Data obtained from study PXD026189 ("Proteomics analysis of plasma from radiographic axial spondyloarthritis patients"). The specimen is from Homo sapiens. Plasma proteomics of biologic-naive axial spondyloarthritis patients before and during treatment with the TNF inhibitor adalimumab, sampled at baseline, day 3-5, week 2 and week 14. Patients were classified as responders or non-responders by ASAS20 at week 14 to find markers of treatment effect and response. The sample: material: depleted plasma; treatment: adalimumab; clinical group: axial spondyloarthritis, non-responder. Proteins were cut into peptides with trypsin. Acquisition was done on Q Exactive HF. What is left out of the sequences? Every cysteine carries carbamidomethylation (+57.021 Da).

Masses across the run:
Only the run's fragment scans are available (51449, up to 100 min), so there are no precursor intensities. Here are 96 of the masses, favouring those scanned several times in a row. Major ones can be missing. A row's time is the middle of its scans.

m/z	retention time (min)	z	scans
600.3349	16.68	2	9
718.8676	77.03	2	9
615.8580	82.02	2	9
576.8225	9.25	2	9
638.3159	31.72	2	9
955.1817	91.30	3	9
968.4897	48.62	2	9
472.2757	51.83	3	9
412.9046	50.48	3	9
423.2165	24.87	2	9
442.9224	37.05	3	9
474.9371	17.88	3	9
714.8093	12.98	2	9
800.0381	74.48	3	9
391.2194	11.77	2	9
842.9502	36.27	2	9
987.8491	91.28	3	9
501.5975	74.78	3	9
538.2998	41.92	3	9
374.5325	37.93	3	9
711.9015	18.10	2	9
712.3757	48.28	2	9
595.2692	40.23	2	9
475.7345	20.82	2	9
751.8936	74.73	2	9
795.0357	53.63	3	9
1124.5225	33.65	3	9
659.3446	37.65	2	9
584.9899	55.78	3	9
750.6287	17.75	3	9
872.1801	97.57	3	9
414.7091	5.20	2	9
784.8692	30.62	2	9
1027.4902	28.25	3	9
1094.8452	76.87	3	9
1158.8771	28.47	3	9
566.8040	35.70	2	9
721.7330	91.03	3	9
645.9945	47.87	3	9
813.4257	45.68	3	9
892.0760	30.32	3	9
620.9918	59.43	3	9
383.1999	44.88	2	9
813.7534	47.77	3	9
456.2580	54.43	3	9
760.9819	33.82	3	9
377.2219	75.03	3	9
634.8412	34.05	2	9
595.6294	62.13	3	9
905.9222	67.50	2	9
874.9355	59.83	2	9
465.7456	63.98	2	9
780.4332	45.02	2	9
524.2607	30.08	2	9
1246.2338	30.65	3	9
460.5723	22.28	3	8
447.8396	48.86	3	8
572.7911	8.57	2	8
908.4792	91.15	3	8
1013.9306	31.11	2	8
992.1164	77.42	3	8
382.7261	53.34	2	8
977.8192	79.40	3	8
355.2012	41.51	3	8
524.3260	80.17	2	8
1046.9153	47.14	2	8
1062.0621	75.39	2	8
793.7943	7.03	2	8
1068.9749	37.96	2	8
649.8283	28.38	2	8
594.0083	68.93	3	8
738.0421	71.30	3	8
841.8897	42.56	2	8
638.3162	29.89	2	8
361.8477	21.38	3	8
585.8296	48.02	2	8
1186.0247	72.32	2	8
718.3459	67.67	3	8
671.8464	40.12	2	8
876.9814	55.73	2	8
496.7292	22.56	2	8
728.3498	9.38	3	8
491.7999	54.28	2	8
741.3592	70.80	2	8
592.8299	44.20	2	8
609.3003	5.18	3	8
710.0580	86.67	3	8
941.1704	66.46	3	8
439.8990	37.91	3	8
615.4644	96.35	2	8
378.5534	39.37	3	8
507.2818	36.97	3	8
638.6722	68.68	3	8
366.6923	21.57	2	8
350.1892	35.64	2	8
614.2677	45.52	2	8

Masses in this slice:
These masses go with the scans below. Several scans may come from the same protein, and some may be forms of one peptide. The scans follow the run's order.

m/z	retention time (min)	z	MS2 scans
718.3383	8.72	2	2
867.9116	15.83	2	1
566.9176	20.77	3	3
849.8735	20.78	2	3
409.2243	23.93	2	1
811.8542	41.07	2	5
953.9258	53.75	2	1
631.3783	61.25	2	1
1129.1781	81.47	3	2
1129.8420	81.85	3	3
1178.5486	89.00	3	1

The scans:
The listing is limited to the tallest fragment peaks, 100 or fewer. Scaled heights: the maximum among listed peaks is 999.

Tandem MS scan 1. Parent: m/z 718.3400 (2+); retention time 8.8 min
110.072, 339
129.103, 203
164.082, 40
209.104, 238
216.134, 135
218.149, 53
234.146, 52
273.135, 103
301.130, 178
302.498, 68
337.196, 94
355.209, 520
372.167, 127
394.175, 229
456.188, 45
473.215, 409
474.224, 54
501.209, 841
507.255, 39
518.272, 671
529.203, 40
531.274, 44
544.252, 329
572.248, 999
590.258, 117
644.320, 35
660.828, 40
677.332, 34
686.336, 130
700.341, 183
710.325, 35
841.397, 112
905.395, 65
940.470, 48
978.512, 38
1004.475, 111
Assignments: 234.146 is y2; 394.175 is y3; 507.255 is y4; 644.320 is y5; 905.395 is y7; 1004.475 is y8; 660.828 is y11(2+); 531.274 is b5; 129.103 is y1-H2O; 216.134 is y2-H2O; 841.397 is y7-CH4SO; 940.470 is y8-CH4SO; 686.336 is precursor-CH4SO(2+); 110.072 is imm H
Putative peptide: DTSKVM[+15.9949]NHICSK
Chance of being right: 0.99
Source protein: Afamin (AFM, P43652)

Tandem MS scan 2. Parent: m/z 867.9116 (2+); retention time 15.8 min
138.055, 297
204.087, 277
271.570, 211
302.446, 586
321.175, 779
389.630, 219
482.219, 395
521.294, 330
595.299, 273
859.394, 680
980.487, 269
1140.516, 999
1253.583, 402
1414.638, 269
Assignments: 321.175 is y3; 521.294 is y5; 980.487 is y9; 1140.516 is y10; 1253.583 is y11; 482.219 is b4; 595.299 is b5; 1414.638 is b12; 859.394 is precursor-NH3(2+)
Putative peptide: VMNHICSKQ[+0.9840]DSISSK
Chance of being right: 0.85
Also possible: other (0.15)
Source protein: Afamin (AFM, P43652)

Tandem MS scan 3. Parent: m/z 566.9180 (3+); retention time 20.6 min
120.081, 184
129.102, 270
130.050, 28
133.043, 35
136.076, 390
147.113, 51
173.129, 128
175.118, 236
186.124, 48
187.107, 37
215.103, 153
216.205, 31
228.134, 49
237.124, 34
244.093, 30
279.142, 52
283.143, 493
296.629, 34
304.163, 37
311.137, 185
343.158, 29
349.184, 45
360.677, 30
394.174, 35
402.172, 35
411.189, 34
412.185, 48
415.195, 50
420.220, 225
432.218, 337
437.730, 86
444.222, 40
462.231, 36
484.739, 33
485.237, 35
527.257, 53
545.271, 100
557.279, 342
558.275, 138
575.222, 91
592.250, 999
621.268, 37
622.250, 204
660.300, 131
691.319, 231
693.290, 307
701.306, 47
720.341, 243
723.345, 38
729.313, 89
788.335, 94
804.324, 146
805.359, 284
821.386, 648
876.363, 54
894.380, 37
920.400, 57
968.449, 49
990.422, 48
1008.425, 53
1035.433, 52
Assignments: 175.118 is y1; 304.163 is y2; 432.218 is y3; 592.250 is y4; 296.629 is y4(2+); 691.319 is y5; 805.359 is y6; 462.231 is b4; 894.380 is b8; 1008.425 is b9; 415.195 is y3-NH3; 575.222 is y4-NH3; 788.335 is y6-NH3; 394.174 is y6-H2O(2+); 444.222 is b4-H2O; 545.271 is b5-H2O; 660.300 is b6-H2O; 876.363 is b8-H2O; 990.422 is b9-H2O; 343.158 is int. ENV; 120.081 is imm F; 133.043 is imm C(cam)
Putative peptide: EGKFTDSENVCQER
Chance of being right: 0.99
Source protein: Afamin (AFM, P43652)

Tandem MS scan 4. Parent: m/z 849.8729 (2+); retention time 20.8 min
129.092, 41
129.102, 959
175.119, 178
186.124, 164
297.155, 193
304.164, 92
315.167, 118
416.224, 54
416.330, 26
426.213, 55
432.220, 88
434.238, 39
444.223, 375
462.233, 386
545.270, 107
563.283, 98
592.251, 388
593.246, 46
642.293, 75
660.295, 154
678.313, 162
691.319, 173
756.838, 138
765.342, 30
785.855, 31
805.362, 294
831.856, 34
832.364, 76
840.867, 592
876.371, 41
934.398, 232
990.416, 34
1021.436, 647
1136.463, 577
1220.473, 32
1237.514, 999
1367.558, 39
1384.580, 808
The same neutral mass as scan 3, in a different charge state and at about the same time. The peaks in common include scan 3's b4, y1, y2, y3, y4, y5 and y6.
Assignments: 175.119 is y1; 304.164 is y2; 432.220 is y3; 592.251 is y4; 691.319 is y5; 805.362 is y6; 934.398 is y7; 1021.436 is y8; 1136.463 is y9; 1237.514 is y10; 1384.580 is y11; 756.838 is y12(2+); 315.167 is b3; 462.233 is b4; 563.283 is b5; 678.313 is b6; 765.342 is b7; 1367.558 is y11-NH3; 297.155 is b3-H2O; 444.223 is b4-H2O; 545.270 is b5-H2O; 660.295 is b6-H2O; 876.371 is b8-H2O; 990.416 is b9-H2O; 434.238 is a4; 840.867 is precursor-H2O(2+); 186.124 is int. GK
Putative peptide: EGKFTDSENVCQER
Chance of being right: 0.99
Source protein: Afamin (AFM, P43652)

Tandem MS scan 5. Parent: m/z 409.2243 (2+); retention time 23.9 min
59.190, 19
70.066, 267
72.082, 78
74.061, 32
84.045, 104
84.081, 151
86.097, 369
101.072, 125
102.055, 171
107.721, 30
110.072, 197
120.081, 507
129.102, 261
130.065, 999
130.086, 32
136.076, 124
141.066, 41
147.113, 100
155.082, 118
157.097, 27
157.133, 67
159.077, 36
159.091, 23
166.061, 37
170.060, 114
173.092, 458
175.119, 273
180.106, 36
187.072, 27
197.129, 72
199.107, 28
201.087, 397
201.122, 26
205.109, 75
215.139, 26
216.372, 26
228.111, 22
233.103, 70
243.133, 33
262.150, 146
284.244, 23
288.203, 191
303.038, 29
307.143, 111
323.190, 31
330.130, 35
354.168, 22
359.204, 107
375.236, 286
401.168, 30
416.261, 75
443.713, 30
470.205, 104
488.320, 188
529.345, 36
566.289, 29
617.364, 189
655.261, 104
Assignments: 175.119 is y1; 262.150 is y2; 375.236 is y3; 488.320 is y4; 617.364 is y5; 201.087 is b2; 330.130 is b3; 173.092 is a2; 84.045 is imm E-H2O; 86.097 is imm L/I; 102.055 is imm E
Putative peptide: AEEILSR
Chance of being right: 0.98
Source protein: Cholinesterase (BCHE, P06276) (or a close relative)

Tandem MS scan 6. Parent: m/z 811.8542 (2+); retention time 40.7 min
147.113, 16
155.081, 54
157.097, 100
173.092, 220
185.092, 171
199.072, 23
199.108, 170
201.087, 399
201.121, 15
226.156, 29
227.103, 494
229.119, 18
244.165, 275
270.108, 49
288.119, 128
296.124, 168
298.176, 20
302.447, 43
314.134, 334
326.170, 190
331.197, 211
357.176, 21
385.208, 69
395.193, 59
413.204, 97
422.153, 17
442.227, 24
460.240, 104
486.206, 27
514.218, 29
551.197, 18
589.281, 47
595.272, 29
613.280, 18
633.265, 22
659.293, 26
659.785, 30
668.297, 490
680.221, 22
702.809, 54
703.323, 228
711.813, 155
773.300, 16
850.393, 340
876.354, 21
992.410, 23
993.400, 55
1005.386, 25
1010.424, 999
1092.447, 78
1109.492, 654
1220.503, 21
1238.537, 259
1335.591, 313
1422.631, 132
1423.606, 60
Assignments: 147.113 is y1; 244.165 is y2; 331.197 is y3; 460.240 is y4; 589.281 is y5; 703.323 is y6; 850.393 is y7; 1010.424 is y8; 1109.492 is y9; 1238.537 is y10; 1335.591 is y11; 668.297 is y11(2+); 1422.631 is y12; 711.813 is y12(2+); 201.087 is b2; 288.119 is b3; 514.218 is b5; 613.280 is b6; 226.156 is y2-H2O; 442.227 is y4-H2O; 992.410 is y8-H2O; 993.400 is y8-NH3; 659.293 is y11-H2O(2+); 659.785 is y11-NH3(2+); 702.809 is y12-H2O(2+); 270.108 is b3-H2O; 595.272 is b6-H2O; 173.092 is a2; 157.097 is int. SP-CO; 185.092 is int. SP; 199.108 is int. PE-CO; 201.121 is int. EV-CO; 227.103 is int. PE; 229.119 is int. EV; 296.124 is int. ESP-H2O; 314.134 is int. ESP; 326.170 is int. PEV; 413.204 is int. SPEV; 633.265 is int. PEVCF
Putative peptide: AESPEVCFNEESPK
Chance of being right: 0.99
Source protein: Afamin (AFM, P43652)

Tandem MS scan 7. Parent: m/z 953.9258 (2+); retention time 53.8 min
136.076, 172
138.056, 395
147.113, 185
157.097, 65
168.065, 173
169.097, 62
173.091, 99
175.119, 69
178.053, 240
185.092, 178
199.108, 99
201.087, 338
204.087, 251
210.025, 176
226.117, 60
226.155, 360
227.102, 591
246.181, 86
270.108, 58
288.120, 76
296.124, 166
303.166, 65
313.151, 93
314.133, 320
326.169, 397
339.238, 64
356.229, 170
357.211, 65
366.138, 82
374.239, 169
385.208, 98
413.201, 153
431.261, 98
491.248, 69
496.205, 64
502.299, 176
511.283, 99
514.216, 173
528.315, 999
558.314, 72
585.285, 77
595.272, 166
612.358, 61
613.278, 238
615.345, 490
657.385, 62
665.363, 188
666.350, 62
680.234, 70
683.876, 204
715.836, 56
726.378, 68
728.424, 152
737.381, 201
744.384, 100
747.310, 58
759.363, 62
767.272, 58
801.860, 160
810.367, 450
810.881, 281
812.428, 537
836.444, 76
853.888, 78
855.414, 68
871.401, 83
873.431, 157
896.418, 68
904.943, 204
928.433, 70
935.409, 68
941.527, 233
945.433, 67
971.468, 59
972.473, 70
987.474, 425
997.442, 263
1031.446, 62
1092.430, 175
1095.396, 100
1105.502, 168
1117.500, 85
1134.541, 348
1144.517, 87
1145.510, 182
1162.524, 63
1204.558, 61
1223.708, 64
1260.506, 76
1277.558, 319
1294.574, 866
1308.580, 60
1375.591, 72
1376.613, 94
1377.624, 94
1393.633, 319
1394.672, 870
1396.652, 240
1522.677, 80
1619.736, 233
Against scan 6, this peptide measures about 284.14 Da heavier. The peaks in common include scan 6's b2, b3, b5 and b6. Moved by the same mass: scan 6's y1 to 431.261 (y4 here), y2 to 528.315 (y5 here), y3 to 615.345 (y6 here), y4 to 744.384 (y7 here), y5 to 873.431 (y8 here).
Assignments: 303.166 is y3; 431.261 is y4; 528.315 is y5; 615.345 is y6; 744.384 is y7; 873.431 is y8; 987.474 is y9; 1134.541 is y10; 1294.574 is y11; 1393.633 is y12; 1522.677 is y13; 1619.736 is y14; 810.367 is y14(2+); 853.888 is y15(2+); 201.087 is b2; 288.120 is b3; 514.216 is b5; 613.278 is b6; 511.283 is y5-NH3; 726.378 is y7-H2O; 855.414 is y8-H2O; 1277.558 is y11-NH3; 1376.613 is y12-NH3; 801.860 is y14-NH3(2+); 270.108 is b3-H2O; 496.205 is b5-H2O; 595.272 is b6-H2O; 173.091 is a2; 585.285 is a6; 296.124 is int. ESP-H2O; 314.133 is int. ESP; 326.169 is int. PEV; 339.238 is int. PKI; 413.201 is int. SPEV; 747.310 is int. PEVCFN; 1377.624 is y12-NH3 13C
Putative peptide: AESPEVCFNEESPKIGN
Chance of being right: 0.99
Source protein: Afamin (AFM, P43652)

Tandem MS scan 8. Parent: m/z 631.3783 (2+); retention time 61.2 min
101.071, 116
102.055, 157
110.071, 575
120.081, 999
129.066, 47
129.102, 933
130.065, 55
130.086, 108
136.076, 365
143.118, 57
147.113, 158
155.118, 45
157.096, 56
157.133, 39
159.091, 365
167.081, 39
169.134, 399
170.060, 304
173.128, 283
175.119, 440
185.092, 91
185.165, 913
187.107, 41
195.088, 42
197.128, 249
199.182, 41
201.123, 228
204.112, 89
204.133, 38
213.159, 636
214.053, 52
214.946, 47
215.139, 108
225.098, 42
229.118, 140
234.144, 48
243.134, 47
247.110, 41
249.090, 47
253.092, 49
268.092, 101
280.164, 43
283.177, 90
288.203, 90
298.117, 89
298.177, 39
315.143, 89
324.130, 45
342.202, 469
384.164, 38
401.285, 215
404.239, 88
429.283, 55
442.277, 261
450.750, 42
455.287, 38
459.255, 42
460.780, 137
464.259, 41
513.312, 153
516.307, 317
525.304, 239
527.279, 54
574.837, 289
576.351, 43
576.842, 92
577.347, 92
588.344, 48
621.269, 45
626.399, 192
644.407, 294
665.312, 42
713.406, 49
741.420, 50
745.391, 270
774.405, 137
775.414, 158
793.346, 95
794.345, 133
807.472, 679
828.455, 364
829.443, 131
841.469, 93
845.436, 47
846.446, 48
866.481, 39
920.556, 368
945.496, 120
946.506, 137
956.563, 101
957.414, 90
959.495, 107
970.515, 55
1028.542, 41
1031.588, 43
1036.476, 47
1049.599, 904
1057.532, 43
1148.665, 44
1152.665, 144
Assignments: 175.119 is y1; 288.203 is y2; 401.285 is y3; 644.407 is y5; 807.472 is y6; 404.239 is y6(2+); 920.556 is y7; 460.780 is y7(2+); 1049.599 is y8; 525.304 is y8(2+); 1148.665 is y9; 574.837 is y9(2+); 213.159 is b2; 342.202 is b3; 455.287 is b4; 626.399 is y5-H2O; 1031.588 is y8-H2O; 185.165 is a2; 201.123 is int. VQ[+0.9840]-CO; 215.139 is int. Q[+0.9840]I-CO; 229.118 is int. VQ[+0.9840]; 243.134 is int. Q[+0.9840]I; 136.076 is imm Y
Putative peptide: IVQ[+0.9840]IYKDLLR
Chance of being right: 0.99
Source protein: Afamin (AFM, P43652)

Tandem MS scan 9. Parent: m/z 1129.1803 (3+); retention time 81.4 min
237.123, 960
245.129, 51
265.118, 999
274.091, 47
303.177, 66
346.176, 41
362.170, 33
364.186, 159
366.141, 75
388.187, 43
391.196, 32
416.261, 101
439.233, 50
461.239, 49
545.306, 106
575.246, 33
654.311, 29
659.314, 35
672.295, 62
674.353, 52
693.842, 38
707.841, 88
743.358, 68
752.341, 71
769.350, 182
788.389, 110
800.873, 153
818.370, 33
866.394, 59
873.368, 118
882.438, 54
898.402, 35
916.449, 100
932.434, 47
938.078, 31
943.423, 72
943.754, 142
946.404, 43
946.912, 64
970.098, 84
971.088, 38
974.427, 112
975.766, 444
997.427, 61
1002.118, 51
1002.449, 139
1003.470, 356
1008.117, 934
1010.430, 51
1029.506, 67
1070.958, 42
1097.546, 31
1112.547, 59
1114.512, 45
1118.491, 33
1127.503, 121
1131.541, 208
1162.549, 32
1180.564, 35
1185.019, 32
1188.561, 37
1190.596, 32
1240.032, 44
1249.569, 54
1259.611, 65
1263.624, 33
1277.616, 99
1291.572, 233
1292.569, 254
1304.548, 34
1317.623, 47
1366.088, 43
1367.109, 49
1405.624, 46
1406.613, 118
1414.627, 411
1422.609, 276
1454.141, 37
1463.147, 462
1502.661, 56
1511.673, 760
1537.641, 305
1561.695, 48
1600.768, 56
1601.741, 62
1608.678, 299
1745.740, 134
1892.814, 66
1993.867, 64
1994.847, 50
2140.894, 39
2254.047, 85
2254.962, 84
Assignments: 303.177 is y2; 416.261 is y3; 545.306 is y4; 674.353 is y5; 788.389 is y6; 916.449 is y7; 1003.470 is y8; 1131.541 is y9; 1291.572 is y10; 1422.609 is y11; 1537.641 is y12; 1608.678 is y13; 1745.740 is y14; 873.368 is y14(2+); 1892.814 is y15; 946.912 is y15(2+); 1993.867 is y16; 997.427 is y16(2+); 2140.894 is y17; 1070.958 is y17(2+); 1127.503 is y18(2+); 1185.019 is y19(2+); 1292.569 is y21(2+); 1366.088 is y22(2+); 1414.627 is y23(2+); 1463.147 is y24(2+); 1511.673 is y25(2+); 1008.117 is y25(3+); 265.118 is b2; 364.186 is b3; 461.239 is b4; 2254.962 is b19; 1118.491 is y18-H2O(2+); 1240.032 is y20-H2O(2+); 1405.624 is y23-H2O(2+); 1454.141 is y24-H2O(2+); 1502.661 is y25-H2O(2+); 346.176 is b3-H2O; 1114.512 is b10-H2O; 237.123 is a2; 245.129 is int. PF; 439.233 is int. PPPF; 575.246 is int. PFSQD; 672.295 is int. PPFSQD
Putative peptide: TYVPPPFSQDLFTFHADMCQSQNEELQR
Chance of being right: 0.99
Source protein: Afamin (AFM, P43652)

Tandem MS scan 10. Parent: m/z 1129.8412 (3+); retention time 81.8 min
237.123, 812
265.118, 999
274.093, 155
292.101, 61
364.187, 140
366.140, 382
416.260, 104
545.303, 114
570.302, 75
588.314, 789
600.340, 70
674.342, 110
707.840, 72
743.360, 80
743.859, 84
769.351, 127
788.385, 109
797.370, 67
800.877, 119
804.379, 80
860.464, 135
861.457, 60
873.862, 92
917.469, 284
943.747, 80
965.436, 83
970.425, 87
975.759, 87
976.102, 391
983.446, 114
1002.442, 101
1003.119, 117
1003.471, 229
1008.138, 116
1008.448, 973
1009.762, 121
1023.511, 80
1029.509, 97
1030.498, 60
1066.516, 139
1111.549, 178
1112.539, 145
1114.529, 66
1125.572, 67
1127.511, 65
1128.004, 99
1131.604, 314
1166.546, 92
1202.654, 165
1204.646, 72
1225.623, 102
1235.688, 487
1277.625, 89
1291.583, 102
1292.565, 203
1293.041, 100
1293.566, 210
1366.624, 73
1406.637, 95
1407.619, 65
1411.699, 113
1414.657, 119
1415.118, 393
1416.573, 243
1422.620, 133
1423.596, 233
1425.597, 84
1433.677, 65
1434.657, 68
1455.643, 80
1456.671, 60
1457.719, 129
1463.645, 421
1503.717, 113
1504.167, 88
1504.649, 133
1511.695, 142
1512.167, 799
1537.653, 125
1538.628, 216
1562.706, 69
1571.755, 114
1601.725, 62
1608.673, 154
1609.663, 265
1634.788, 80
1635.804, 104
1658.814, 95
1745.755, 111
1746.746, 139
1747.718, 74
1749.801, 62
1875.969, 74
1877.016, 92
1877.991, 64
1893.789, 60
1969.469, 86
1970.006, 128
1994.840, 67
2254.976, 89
Assignments: 416.260 is y3; 545.303 is y4; 674.342 is y5; 788.385 is y6; 1003.471 is y8; 1292.565 is y10; 1423.596 is y11; 1538.628 is y12; 1609.663 is y13; 1746.746 is y14; 873.862 is y14(2+); 1893.789 is y15; 1994.840 is y16; 1293.041 is y21(2+); 1415.118 is y23(2+); 1463.645 is y24(2+); 1512.167 is y25(2+); 1008.448 is y25(3+); 265.118 is b2; 364.187 is b3; 2254.976 is b19; 1128.004 is b19(2+); 1114.529 is b10-H2O; 237.123 is a2; 1293.566 is y10 13C
Putative peptide: TYVPPPFSQDLFTFHADMCQ[+0.9840]SQNEELQR selected as M+1
Chance of being right: 0.90
Source protein: Afamin (AFM, P43652)

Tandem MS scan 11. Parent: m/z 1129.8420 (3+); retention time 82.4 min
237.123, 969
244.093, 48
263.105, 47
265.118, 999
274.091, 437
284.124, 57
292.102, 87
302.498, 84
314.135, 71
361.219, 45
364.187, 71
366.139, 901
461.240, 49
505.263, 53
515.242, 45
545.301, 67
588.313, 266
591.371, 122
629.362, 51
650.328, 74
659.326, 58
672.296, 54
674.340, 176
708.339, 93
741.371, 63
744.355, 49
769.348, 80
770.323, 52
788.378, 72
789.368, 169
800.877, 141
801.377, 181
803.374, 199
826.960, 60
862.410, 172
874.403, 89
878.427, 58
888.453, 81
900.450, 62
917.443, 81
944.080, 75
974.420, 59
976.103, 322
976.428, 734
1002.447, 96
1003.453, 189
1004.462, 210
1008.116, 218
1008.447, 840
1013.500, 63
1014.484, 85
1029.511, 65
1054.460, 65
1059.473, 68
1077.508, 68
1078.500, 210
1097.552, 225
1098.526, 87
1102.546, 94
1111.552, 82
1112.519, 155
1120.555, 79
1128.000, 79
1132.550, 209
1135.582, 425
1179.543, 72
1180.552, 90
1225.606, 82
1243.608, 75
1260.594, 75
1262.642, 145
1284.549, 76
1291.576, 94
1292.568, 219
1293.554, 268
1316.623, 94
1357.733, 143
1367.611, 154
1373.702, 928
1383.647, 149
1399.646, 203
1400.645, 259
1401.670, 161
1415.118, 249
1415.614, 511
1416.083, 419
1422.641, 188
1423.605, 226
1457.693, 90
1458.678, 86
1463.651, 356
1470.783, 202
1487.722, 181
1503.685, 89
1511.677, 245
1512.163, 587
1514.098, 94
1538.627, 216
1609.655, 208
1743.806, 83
Assignments: 545.301 is y4; 674.340 is y5; 789.368 is y6; 917.443 is y7; 1004.462 is y8; 1292.568 is y10; 1423.605 is y11; 1538.627 is y12; 1609.655 is y13; 1415.118 is y23(2+); 1463.651 is y24(2+); 1512.163 is y25(2+); 1008.447 is y25(3+); 265.118 is b2; 364.187 is b3; 461.240 is b4; 1132.550 is b10; 1128.000 is b19(2+); 1284.549 is y21-NH3(2+); 1503.685 is y25-NH3(2+); 237.123 is a2; 672.296 is int. PPFSQD; 1415.614 is y23(2+) 13C
Putative peptide: TYVPPPFSQDLFTFHADMCQSQN[+0.9840]EELQR selected as M+1
Chance of being right: 0.90
Source protein: Afamin (AFM, P43652)

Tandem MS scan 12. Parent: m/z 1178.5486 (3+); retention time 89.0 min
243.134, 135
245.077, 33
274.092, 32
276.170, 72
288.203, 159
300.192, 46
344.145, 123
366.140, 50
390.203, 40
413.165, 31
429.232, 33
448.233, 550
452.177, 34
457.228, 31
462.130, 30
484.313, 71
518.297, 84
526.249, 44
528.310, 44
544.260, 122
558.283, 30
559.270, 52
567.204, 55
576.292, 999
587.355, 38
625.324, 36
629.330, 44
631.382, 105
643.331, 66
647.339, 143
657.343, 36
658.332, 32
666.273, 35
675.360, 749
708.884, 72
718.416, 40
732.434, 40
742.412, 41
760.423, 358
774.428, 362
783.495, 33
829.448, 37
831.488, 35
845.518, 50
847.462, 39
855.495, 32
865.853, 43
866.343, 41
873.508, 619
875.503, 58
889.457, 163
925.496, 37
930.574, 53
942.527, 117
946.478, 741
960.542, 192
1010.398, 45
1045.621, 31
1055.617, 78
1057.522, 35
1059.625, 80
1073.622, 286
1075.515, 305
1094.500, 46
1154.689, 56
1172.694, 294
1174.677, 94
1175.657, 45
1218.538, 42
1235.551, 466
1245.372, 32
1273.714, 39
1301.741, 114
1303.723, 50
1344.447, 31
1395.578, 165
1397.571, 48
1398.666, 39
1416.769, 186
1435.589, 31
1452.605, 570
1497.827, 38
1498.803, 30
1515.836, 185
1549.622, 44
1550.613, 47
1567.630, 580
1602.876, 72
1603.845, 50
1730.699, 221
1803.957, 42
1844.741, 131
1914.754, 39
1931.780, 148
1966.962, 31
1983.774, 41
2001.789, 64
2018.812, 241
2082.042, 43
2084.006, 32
Assignments: 288.203 is y2; 448.233 is y3; 576.292 is y4; 675.360 is y5; 774.428 is y6; 889.457 is y7; 946.478 is y8; 1075.515 is y9; 1235.551 is y10; 1395.578 is y11; 1452.605 is y12; 1567.630 is y13; 1730.699 is y14; 865.853 is y14(2+); 1844.741 is y15; 1931.780 is y16; 2018.812 is y17; 243.134 is b2; 390.203 is b3; 518.297 is b4; 647.339 is b5; 760.423 is b6; 873.508 is b7; 960.542 is b8; 1073.622 is b9; 1172.694 is b10; 1301.741 is b11; 1416.769 is b12; 708.884 is b12(2+); 1515.836 is b13; 1602.876 is b14; 1803.957 is b16; 2082.042 is b18; 558.283 is y4-H2O; 559.270 is y4-NH3; 658.332 is y5-NH3; 1057.522 is y9-H2O; 1218.538 is y10-NH3; 1435.589 is y12-NH3; 1549.622 is y13-H2O; 1550.613 is y13-NH3; 1914.754 is y16-NH3; 2001.789 is y17-NH3; 629.330 is b5-H2O; 742.412 is b6-H2O; 855.495 is b7-H2O; 942.527 is b8-H2O; 1055.617 is b9-H2O; 528.310 is b9-H2O(2+); 1154.689 is b10-H2O; 1497.827 is b13-H2O; 1498.803 is b13-NH3; 732.434 is a6; 845.518 is a7; 245.077 is int. ED; 276.170 is int. FK; 300.192 is int. SLV; 344.145 is int. VED; 429.232 is int. SLVE; 452.177 is int. SSNY; 457.228 is int. LVED; 462.130 is int. CEGD; 484.313 is int. KELI
Putative peptide: IEFKELISLVEDVSSNYDGCCEGDVVQCIR
Chance of being right: 0.99
Source protein: Afamin (AFM, P43652)

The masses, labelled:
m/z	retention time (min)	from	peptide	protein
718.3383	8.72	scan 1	DTSKVM[+15.9949]NHICSK	AFM
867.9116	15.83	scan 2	VMNHICSKQ[+0.9840]DSISSK	AFM
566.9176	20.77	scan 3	EGKFTDSENVCQER	AFM
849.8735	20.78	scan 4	EGKFTDSENVCQER	AFM
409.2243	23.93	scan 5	AEEILSR	BCHE (or a close relative)
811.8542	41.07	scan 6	AESPEVCFNEESPK	AFM
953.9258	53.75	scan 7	AESPEVCFNEESPKIGN	AFM
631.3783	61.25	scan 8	IVQ[+0.9840]IYKDLLR	AFM
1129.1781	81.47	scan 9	TYVPPPFSQDLFTFHADMCQSQNEELQR	AFM
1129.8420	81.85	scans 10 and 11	TYVPPPFSQDLFTFHADMCQ[+0.9840]SQNEELQR selected as M+1	AFM
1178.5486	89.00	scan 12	IEFKELISLVEDVSSNYDGCCEGDVVQCIR	AFM

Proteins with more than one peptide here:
- Scans 1, 2, 3, 4, 6, 7, 8, 9, 10, 11 and 12: 8 peptides of Afamin (AFM, P43652). These scans cover residues 250-298, 330-343, 373-382, 518-545 and 583-599 of its 599 residues.